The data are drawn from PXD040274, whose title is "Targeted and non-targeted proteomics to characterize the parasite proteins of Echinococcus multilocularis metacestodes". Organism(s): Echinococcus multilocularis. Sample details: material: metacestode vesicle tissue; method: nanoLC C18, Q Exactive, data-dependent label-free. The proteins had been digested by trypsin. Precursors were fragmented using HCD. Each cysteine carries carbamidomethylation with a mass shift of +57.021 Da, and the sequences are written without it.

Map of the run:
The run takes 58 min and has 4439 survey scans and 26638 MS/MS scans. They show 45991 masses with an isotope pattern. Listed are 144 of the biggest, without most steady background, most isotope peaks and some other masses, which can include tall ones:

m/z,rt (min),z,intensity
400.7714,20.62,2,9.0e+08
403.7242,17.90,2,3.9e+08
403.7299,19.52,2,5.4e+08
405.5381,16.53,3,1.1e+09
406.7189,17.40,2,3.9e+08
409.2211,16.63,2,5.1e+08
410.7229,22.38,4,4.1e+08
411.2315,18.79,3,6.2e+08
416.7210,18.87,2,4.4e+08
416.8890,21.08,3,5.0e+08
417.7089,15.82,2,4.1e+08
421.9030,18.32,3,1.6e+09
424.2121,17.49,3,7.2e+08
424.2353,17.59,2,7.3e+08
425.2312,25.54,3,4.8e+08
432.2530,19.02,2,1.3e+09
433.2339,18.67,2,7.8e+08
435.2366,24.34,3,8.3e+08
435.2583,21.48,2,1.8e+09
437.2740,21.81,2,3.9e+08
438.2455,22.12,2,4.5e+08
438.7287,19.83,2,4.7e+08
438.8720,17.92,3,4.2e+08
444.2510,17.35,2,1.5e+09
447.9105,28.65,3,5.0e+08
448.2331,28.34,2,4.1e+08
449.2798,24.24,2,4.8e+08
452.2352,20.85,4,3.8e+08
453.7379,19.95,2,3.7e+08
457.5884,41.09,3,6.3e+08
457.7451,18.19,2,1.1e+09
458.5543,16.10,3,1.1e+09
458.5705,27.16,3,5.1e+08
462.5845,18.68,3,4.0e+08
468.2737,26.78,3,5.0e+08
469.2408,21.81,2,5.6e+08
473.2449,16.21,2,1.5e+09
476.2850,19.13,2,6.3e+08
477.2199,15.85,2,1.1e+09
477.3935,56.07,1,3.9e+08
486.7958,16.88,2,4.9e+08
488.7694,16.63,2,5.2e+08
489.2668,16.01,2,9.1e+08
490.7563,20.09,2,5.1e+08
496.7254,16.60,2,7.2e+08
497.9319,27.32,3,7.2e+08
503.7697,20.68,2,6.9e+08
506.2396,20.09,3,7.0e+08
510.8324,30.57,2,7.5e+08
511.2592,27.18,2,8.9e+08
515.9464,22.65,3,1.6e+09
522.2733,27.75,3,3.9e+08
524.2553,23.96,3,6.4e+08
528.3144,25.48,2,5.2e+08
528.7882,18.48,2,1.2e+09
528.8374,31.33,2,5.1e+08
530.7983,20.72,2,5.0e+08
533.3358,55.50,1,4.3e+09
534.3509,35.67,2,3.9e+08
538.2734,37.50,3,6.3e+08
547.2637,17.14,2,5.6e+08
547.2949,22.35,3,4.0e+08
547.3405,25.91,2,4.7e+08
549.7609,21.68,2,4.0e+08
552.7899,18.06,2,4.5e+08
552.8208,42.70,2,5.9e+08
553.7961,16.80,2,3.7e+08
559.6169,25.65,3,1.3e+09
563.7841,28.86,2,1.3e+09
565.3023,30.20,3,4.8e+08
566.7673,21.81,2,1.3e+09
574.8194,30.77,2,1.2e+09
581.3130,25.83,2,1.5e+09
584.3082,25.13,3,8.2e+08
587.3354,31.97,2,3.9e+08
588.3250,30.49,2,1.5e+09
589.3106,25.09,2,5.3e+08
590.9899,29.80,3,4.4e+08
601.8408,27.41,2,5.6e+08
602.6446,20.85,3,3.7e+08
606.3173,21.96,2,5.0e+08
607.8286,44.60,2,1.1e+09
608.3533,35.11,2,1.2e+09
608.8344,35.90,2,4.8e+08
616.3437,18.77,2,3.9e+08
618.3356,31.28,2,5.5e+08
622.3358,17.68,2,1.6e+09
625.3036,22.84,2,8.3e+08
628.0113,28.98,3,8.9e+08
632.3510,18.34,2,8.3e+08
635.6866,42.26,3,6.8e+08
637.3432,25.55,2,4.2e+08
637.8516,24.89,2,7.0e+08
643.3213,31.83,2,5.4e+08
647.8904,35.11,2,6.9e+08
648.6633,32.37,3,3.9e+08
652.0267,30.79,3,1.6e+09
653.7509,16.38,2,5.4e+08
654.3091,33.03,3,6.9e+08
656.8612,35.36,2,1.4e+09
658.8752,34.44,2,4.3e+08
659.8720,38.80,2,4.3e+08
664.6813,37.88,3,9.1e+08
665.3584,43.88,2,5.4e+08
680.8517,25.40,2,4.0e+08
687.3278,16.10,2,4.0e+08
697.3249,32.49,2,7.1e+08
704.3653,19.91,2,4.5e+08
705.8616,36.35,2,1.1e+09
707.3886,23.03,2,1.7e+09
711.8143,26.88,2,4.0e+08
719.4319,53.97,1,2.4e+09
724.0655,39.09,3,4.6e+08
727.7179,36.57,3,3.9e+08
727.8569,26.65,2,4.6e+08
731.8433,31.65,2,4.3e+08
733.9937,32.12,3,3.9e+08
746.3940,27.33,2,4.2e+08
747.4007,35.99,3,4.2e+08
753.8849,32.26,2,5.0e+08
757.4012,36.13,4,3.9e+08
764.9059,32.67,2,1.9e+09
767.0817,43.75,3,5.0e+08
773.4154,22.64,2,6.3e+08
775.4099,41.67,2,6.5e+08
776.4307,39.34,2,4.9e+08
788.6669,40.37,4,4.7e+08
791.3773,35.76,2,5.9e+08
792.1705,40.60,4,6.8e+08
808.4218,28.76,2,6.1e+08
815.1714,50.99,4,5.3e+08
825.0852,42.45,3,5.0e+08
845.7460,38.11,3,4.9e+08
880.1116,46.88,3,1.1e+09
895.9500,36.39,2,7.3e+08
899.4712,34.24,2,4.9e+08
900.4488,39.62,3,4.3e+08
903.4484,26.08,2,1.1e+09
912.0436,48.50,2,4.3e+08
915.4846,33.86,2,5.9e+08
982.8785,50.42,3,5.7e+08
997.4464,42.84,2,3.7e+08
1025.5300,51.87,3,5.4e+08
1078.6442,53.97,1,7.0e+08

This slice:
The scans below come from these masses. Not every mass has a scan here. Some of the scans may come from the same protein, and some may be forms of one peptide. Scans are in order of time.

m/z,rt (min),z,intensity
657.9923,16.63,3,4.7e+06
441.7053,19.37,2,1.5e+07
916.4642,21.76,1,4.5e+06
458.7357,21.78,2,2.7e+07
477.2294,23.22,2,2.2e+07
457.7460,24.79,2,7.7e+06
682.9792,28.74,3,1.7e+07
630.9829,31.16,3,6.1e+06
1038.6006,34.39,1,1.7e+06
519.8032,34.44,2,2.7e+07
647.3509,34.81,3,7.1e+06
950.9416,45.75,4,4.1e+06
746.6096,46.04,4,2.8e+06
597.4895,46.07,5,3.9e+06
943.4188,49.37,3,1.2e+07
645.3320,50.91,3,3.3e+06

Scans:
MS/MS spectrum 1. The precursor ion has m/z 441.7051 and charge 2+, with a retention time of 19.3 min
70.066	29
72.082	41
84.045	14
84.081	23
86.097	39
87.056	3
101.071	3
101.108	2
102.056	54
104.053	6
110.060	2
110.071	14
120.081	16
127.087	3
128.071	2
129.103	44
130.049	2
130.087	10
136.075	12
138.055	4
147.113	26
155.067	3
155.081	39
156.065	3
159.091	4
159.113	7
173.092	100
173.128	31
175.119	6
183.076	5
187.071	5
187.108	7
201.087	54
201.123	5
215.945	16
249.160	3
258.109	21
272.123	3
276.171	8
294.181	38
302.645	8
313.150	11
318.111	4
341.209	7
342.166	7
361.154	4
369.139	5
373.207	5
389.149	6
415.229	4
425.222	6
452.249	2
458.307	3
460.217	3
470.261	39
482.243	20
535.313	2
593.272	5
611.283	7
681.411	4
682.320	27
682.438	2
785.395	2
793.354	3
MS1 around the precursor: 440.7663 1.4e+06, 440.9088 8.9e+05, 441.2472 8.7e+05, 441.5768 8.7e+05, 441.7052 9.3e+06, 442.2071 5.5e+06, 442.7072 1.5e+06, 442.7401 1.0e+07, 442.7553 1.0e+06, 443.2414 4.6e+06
Rank 1: AEAEGMFK
Chance of being right: 99%
Other possibilities: none
What each peak is:
mz,ion
147.113,y1 +K
294.181,y2 +F
425.222,y3 +M
482.243,y4 +G
611.283,y5 +E
682.320,y6 +A
201.087,b2 +AE
272.123,b3 +A
129.103,y1-H2O
130.087,y1-NH3
276.171,y2-H2O
593.272,y5-H2O
793.354,y7-H2O
183.076,b2-H2O
173.092,a2
258.109,int. AEG
318.111,int. EGM
389.149,int. AEGM
84.045,imm E-H2O
84.081,imm K-NH3
101.108,imm K
102.056,imm E
104.053,imm M
120.081,imm F

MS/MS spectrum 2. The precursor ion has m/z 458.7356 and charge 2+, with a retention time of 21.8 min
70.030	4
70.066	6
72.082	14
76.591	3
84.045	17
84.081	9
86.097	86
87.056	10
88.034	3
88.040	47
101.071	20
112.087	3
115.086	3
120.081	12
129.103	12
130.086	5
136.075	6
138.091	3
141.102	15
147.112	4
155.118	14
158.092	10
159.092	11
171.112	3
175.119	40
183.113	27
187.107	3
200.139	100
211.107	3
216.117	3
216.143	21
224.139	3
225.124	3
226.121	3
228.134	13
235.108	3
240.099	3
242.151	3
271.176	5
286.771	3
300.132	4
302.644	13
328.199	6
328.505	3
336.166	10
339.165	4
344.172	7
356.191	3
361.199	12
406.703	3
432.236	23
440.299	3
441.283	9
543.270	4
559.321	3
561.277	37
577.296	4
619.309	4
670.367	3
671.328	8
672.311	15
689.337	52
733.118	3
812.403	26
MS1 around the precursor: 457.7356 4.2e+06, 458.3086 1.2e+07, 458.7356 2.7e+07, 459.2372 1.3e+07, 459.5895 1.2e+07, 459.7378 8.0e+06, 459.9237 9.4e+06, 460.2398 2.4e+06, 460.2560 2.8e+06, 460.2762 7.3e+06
Rank 1: NLQEAWR
Chance of being right: 99%
Other possibilities: none
What each peak is:
mz,ion
175.119,y1 +R
361.199,y2 +W
432.236,y3 +A
561.277,y4 +E
689.337,y5 +Q
228.134,b2 +NL
356.191,b3 +Q
158.092,y1-NH3
344.172,y2-NH3
543.270,y4-H2O
671.328,y5-H2O
672.311,y5-NH3
336.166,y5-H2O++
211.107,b2-NH3
339.165,b3-NH3
87.056,a1
200.139,a2
328.199,a3
242.151,int. LQ
84.045,imm E-H2O
86.097,imm L/I
101.071,imm Q
112.087,imm R-NH3
159.092,imm W

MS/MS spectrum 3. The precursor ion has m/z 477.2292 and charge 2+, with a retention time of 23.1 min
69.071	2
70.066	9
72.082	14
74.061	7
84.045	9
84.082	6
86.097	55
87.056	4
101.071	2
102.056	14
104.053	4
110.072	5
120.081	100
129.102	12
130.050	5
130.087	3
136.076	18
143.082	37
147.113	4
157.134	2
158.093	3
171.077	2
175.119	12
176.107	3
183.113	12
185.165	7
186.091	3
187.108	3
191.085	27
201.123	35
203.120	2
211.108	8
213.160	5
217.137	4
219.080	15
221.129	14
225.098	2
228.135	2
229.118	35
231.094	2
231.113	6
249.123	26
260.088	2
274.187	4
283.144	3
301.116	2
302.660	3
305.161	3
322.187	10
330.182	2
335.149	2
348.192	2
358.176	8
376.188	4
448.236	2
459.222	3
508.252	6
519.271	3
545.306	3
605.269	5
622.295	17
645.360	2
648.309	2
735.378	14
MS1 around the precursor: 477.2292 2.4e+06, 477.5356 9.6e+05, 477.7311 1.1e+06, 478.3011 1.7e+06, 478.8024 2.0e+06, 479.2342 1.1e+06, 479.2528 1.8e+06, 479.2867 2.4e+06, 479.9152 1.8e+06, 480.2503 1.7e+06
Rank 1: SMINGEFR
Chance of being right: 99%
Other possibilities: none
What each peak is:
mz,ion
175.119,y1 +R
322.187,y2 +F
508.252,y4 +GE
622.295,y5 +N
735.378,y6 +I
219.080,b2 +SM
158.093,y1-NH3
305.161,y2-NH3
605.269,y5-NH3
191.085,a2
228.135,int. IN
301.116,int. NGE
84.045,imm E-H2O
86.097,imm L/I
87.056,imm N
102.056,imm E
104.053,imm M
120.081,imm F

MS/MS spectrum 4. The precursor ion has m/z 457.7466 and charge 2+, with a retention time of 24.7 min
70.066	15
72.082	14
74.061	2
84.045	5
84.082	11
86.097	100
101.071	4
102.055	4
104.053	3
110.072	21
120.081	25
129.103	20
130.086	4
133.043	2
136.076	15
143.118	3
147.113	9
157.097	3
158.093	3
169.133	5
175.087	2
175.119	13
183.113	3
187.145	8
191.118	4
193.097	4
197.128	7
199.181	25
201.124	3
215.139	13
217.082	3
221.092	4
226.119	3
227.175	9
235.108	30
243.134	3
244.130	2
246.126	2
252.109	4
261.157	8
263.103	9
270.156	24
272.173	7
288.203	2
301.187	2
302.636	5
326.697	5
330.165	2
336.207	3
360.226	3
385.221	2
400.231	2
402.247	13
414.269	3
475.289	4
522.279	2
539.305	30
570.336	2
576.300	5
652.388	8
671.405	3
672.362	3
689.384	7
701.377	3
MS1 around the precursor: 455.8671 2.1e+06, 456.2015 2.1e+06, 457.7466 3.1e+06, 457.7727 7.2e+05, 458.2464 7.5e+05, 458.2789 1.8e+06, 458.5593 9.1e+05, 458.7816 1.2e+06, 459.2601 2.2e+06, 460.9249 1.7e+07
Rank 1: DFIHNLR
Chance of being right: 98%
Other possibilities: none
What each peak is:
mz,ion
175.119,y1 +R
288.203,y2 +L
402.247,y3 +N
539.305,y4 +H
270.156,y4++
652.388,y5 +I
326.697,y5++
400.231,y6++ +F
263.103,b2 +DF
158.093,y1-NH3
385.221,y3-NH3
522.279,y4-NH3
235.108,a2
252.109,int. HN
86.097,imm L/I
110.072,imm H
120.081,imm F

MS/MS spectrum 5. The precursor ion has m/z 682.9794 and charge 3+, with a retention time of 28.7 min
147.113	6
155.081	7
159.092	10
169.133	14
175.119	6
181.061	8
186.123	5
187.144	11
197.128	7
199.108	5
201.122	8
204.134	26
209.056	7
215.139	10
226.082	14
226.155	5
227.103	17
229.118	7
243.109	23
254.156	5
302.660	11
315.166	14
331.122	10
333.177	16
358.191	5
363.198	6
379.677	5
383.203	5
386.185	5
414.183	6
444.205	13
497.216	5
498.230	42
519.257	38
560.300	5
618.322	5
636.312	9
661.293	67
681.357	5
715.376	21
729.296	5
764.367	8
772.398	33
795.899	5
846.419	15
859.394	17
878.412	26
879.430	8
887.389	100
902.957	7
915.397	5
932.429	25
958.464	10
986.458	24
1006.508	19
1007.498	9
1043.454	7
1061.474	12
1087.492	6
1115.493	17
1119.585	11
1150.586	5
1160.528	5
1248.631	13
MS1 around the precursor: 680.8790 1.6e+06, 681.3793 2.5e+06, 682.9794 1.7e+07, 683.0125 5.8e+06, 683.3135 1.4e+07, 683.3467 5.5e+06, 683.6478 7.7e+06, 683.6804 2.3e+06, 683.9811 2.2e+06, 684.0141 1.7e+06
Rank 1: RPEDYPEVECGPVWEGK
Chance of being right: 99%
Other possibilities: none
What each peak is:
mz,ion
147.113,y1 +K
204.134,y2 +G
333.177,y3 +E
519.257,y4 +W
618.322,y5 +V
715.376,y6 +P
358.191,y6++
772.398,y7 +G
932.429,y8 +C
1061.474,y9 +E
383.203,b3 +RPE
498.230,b4 +D
661.293,b5 +Y
379.677,b6++ +P
887.389,b7 +E
986.458,b8 +V
1115.493,b9 +E
186.123,y2-H2O
315.166,y3-H2O
915.397,y8-NH3
1043.454,y9-H2O
859.394,a7
958.464,a8
155.081,int. GP
169.133,int. PV-CO
197.128,int. PV
199.108,int. PE-CO
201.122,int. EV-CO
227.103,int. PE
229.118,int. EV
414.183,int. CGPV
159.092,imm W

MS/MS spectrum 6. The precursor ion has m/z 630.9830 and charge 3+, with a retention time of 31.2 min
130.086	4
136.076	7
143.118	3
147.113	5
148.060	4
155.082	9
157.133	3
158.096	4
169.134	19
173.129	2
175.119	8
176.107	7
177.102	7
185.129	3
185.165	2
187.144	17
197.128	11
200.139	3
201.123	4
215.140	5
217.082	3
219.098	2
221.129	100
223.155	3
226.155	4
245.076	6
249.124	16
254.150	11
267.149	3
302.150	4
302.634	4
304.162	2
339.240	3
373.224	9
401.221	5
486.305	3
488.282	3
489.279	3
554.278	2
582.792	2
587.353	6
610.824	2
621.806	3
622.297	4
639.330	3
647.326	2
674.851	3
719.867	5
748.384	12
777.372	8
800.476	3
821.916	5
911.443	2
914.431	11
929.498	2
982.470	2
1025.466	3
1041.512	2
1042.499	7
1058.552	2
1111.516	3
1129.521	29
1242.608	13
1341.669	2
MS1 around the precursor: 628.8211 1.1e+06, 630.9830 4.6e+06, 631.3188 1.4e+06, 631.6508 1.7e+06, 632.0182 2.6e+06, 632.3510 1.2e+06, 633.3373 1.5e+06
Rank 1: TFFGPVISQHSRN[Deamidated]SLAE
Chance of being right: 95%
Other possibilities: none
What each peak is:
mz,ion
148.060,y1 +E
219.098,y2 +A
777.372,y7
914.431,y8 +H
1042.499,y9 +Q
1129.521,y10 +S
1242.608,y11 +I
621.806,y11++
1341.669,y12 +V
719.867,y13++ +P
748.384,y14++ +G
821.916,y15++ +F
249.124,b2 +TF
1025.466,y9-NH3
1111.516,y10-H2O
221.129,a2
155.082,int. GP
157.133,int. LA-CO
169.134,int. PV-CO
173.129,int. IS-CO
185.129,int. LA
197.128,int. PV
201.123,int. IS
254.150,int. GPV
302.150,int. FGP
401.221,int. FGPV

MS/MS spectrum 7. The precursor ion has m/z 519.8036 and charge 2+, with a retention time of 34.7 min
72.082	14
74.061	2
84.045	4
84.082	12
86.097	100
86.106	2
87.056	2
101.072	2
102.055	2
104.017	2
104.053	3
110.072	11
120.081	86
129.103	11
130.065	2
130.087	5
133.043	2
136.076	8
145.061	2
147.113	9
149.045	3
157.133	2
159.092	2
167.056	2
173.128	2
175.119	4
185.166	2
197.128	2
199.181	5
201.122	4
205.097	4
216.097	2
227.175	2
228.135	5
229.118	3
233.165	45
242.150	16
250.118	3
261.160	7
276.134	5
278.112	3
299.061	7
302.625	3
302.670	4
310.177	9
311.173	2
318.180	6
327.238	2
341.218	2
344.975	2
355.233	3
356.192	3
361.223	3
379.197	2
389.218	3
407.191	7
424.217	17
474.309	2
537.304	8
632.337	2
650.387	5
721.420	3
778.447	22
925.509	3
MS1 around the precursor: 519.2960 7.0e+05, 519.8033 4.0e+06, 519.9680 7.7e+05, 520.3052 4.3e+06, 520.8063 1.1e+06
Rank 1: LFGALINYK
Chance of being right: 99%
Other possibilities: none
What each peak is:
mz,ion
147.113,y1 +K
310.177,y2 +Y
424.217,y3 +N
537.304,y4 +I
650.387,y5 +L
721.420,y6 +A
778.447,y7 +G
925.509,y8 +F
261.160,b2 +LF
318.180,b3 +G
389.218,b4 +A
129.103,y1-H2O
130.087,y1-NH3
407.191,y3-NH3
233.165,a2
361.223,a4
199.181,int. LI-CO
205.097,int. FG
227.175,int. LI
228.135,int. IN
242.150,int. GAL
250.118,int. NY-CO
276.134,int. FGA
278.112,int. NY
341.218,int. LIN
355.233,int. GALI
84.082,imm K-NH3
86.097,imm L/I
87.056,imm N
120.081,imm F
136.076,imm Y

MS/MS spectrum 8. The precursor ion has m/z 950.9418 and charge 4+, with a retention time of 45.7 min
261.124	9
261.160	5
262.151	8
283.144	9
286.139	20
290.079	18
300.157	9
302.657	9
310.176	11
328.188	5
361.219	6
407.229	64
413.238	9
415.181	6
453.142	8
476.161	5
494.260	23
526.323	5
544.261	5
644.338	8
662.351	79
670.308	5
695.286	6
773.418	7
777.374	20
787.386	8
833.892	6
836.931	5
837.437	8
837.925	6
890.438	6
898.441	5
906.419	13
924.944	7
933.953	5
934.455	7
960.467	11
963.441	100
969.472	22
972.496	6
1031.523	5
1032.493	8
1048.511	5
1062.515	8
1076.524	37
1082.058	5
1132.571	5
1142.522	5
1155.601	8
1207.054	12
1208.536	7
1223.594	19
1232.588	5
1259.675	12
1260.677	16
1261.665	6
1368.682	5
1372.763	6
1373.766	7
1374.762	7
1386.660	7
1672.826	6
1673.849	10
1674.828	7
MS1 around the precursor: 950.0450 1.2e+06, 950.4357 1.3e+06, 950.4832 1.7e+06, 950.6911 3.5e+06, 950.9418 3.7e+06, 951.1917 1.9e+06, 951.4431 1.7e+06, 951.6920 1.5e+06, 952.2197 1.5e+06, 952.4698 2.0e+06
Rank 1: VLDTDKDGKISSDEYLSAWCEYFLGEDPASPYK with an M+2 precursor
Chance of being right: 99%
Other possibilities: none
What each peak is:
mz,ion
310.176,y2 +YK
407.229,y3 +P
494.260,y4 +S
662.351,y6 +PA
777.374,y7 +D
906.419,y8 +E
963.441,y9 +G
1076.524,y10 +L
1223.594,y11 +F
1386.660,y12 +Y
328.188,b3 +VLD
544.261,b5 +TD
787.386,b7 +KD
972.496,b9 +GK
833.892,b15++
890.438,b16++ +L
933.953,b17++ +S
969.472,b18++ +A
1062.515,b19++ +W
1142.522,b20++ +C
1207.054,b21++ +E
644.338,y6-H2O
1155.601,b11-NH3
924.944,b17-H2O++
960.467,b18-H2O++
261.124,int. PY
261.160,int. FL
290.079,int. CE
300.157,int. LGE
415.181,int. LGED
453.142,int. CEY
476.161,int. WCE
934.455,b17++ iso1

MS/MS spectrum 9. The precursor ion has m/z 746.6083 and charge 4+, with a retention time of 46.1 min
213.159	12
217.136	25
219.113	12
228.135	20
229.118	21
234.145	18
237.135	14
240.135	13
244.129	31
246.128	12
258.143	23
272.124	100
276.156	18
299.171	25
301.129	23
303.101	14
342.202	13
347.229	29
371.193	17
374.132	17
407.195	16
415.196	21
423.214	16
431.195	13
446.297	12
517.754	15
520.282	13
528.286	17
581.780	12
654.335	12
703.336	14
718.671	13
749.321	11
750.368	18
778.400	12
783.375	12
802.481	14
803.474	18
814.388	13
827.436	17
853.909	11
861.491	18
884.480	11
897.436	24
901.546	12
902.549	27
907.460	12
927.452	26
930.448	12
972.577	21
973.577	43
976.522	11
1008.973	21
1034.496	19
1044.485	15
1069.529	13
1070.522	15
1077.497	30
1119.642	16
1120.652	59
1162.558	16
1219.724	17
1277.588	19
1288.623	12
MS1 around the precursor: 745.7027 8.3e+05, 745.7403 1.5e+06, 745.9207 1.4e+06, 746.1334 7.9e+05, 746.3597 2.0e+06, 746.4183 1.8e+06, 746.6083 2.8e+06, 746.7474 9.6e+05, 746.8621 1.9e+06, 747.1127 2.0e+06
Rank 1: AMLDIWVHYFSVDKDGAHFTELMEK with an M+1 precursor
Chance of being right: 99%
Other possibilities: none
What each peak is:
mz,ion
276.156,y2 +EK
407.195,y3 +M
520.282,y4 +L
750.368,y6 +TE
897.436,y7 +F
1034.496,y8 +H
517.754,y8++
1162.558,y10 +GA
581.780,y10++
1277.588,y11 +D
703.336,y12++ +K
853.909,y15++ +SVD
927.452,y16++ +F
1008.973,y17++ +Y
1077.497,y18++ +H
718.671,y18+++
431.195,b4
1288.623,b22++
258.143,y2-H2O
930.448,b16-H2O++
342.202,int. LDI
415.196,int. DIW
423.214,int. WVH
528.286,int. LDIW

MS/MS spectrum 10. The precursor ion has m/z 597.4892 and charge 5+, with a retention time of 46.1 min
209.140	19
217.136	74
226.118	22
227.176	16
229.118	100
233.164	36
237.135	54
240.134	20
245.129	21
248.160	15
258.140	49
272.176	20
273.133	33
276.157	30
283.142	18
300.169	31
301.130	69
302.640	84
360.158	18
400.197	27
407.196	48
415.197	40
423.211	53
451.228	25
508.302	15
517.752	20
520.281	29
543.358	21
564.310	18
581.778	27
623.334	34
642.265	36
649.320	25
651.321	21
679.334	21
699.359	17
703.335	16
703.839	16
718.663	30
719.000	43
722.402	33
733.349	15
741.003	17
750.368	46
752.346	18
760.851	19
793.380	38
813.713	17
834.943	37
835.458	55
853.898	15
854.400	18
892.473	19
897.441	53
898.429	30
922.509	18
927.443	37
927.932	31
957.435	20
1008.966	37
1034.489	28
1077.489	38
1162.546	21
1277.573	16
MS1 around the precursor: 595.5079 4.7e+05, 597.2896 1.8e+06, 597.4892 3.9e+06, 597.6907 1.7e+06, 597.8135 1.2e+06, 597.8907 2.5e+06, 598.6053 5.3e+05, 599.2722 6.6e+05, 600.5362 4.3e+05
Rank 1: AMLDIWVHYFSVDKDGAHFTELMEK with an M+1 precursor
Chance of being right: 99%
Other possibilities: none
What each peak is:
mz,ion
276.157,y2 +EK
407.196,y3 +M
520.281,y4 +L
649.320,y5 +E
750.368,y6 +T
897.441,y7 +F
1034.489,y8 +H
517.752,y8++
1162.546,y10 +GA
581.778,y10++
1277.573,y11 +D
703.335,y12++ +K
760.851,y13++ +D
853.898,y15++ +SV
927.443,y16++ +F
1008.966,y17++ +Y
1077.489,y18++ +H
718.663,y18+++
813.713,y20+++ +WV
258.140,y2-H2O
733.349,y6-NH3
752.346,y13-NH3++
360.158,int. MLD
400.197,int. VHY
415.197,int. DIW
423.211,int. WVH
703.839,y12++ iso1
719.000,y18+++ iso1
854.400,y15++ iso1

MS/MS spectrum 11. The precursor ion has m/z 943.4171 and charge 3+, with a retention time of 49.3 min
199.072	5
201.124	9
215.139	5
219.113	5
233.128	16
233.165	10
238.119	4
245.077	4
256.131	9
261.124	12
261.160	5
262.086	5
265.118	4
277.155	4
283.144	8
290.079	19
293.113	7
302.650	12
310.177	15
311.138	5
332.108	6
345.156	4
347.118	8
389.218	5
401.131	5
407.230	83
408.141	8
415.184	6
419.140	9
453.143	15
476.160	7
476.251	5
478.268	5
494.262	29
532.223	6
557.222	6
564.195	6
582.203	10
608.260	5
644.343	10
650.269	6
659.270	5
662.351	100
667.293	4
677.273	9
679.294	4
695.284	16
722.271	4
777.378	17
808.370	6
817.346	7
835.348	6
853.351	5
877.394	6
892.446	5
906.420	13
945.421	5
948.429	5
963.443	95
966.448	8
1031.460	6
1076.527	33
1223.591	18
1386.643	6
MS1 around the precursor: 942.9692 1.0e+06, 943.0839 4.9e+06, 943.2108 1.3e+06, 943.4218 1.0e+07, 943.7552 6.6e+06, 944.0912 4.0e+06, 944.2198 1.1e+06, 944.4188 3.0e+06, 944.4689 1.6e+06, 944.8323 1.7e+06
Rank 1: ISSDEYLSAWCEYFLGEDPASPYK with an M+1 precursor
Chance of being right: 99%
Other possibilities: none
What each peak is:
mz,ion
310.177,y2 +YK
407.230,y3 +P
494.262,y4 +S
662.351,y6 +PA
777.378,y7 +D
906.420,y8 +E
963.443,y9 +G
1076.527,y10 +L
1223.591,y11 +F
1386.643,y12 +Y
201.124,b2 +IS
532.223,b5 +SDE
695.284,b6 +Y
808.370,b7 +L
966.448,b9 +SA
389.218,y3-H2O
476.251,y4-H2O
644.343,y6-H2O
945.421,y9-H2O
677.273,b6-H2O
877.394,b8-H2O
948.429,b9-H2O
667.293,a6
233.128,int. PY-CO
233.165,int. FL-CO
238.119,int. PAS-H2O
245.077,int. DE
256.131,int. PAS
261.124,int. PY
261.160,int. FL
262.086,int. CE-CO
265.118,int. EY-CO
277.155,int. YL
283.144,int. YF-CO
290.079,int. CE
293.113,int. EY
311.138,int. YF
332.108,int. SDE
345.156,int. SAW
347.118,int. WC
408.141,int. DEY
415.184,int. LGED
419.140,int. SSDE
453.143,int. CEY
476.160,int. WCE

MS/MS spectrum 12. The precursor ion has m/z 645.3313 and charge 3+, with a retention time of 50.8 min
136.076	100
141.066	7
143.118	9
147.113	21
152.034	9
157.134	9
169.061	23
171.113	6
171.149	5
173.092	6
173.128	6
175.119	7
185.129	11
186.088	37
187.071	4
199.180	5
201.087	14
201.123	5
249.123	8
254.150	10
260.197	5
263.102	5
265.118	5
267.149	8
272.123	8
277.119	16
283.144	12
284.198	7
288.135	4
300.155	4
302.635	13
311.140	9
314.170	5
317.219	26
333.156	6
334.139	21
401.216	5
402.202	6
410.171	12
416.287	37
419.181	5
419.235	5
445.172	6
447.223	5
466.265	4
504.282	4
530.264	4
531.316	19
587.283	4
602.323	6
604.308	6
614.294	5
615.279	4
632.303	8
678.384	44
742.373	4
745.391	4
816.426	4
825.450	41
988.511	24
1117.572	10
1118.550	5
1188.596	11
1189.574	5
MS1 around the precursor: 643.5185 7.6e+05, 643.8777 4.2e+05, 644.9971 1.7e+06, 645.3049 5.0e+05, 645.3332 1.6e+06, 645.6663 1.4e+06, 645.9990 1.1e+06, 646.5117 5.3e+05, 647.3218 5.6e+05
Rank 1: GQFEGILAEYFFDVGIK with an M+1 precursor
Chance of being right: 99%
Other possibilities: none
What each peak is:
mz,ion
147.113,y1 +K
260.197,y2 +I
317.219,y3 +G
416.287,y4 +V
531.316,y5 +D
678.384,y6 +F
825.450,y7 +F
988.511,y8 +Y
1117.572,y9 +E
1188.596,y10 +A
186.088,b2 +GQ
333.156,b3 +F
632.303,b6 +EGI
745.391,b7 +L
816.426,b8 +A
169.061,b2-NH3
445.172,b4-NH3
614.294,b6-H2O
615.279,b6-NH3
604.308,a6
143.118,int. GI-CO
157.134,int. LA-CO
171.113,int. GI
173.092,int. AE-CO
185.129,int. LA
187.071,int. EG
201.087,int. AE
249.123,int. FE-CO
263.102,int. FD
272.123,int. DVG
277.119,int. FE
283.144,int. YF-CO
284.198,int. GIL
300.155,int. EGI
311.140,int. YF
314.170,int. LAE
334.139,int. FEG
410.171,int. FFD
447.223,int. FEGI
136.076,imm Y

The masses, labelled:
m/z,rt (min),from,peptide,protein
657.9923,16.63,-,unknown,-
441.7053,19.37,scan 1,AEAEGMFK,Sarcoplasmic calcium binding protein (A0A087W0L2)
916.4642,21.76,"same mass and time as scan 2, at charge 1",NLQEAWR,Sarcoplasmic calcium binding protein (A0A087W0L2)
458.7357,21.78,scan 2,NLQEAWR,Sarcoplasmic calcium binding protein (A0A087W0L2)
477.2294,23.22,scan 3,SMINGEFR,Sarcoplasmic calcium binding protein (A0A087W0L2)
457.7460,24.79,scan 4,DFIHNLR,Sarcoplasmic calcium binding protein (A0A087W0L2)
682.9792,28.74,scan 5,RPEDYPEVECGPVWEGK,Sarcoplasmic calcium binding protein (A0A087W0L2)
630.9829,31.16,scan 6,TFFGPVISQHSRN[Deamidated]SLAE,Sarcoplasmic calcium binding protein (A0A087W0L2)
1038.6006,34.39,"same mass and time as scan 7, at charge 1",LFGALINYK,Sarcoplasmic calcium binding protein (A0A087W0L2)
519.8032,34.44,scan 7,LFGALINYK,Sarcoplasmic calcium binding protein (A0A087W0L2)
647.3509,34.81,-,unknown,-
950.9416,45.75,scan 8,VLDTDKDGKISSDEYLSAWCEYFLGEDPASPYK with an M+2 precursor,Sarcoplasmic calcium binding protein (A0A087W0L2)
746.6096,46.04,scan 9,AMLDIWVHYFSVDKDGAHFTELMEK with an M+1 precursor,Sarcoplasmic calcium binding protein (A0A087W0L2)
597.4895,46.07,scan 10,AMLDIWVHYFSVDKDGAHFTELMEK with an M+1 precursor,Sarcoplasmic calcium binding protein (A0A087W0L2)
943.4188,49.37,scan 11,ISSDEYLSAWCEYFLGEDPASPYK with an M+1 precursor,Sarcoplasmic calcium binding protein (A0A087W0L2)
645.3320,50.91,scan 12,GQFEGILAEYFFDVGIK with an M+1 precursor,Sarcoplasmic calcium binding protein (A0A087W0L2)

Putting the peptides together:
- Scans 1, 2, 3, 4, 5, 6, 7, 8, 9, 10, 11 and 12: 11 peptides of Sarcoplasmic calcium binding protein (EmuJ_000184100, A0A087W0L2). These scans cover residues 169-185, 191-216, 261-300, 329-335 and 339-396 of its 396 residues.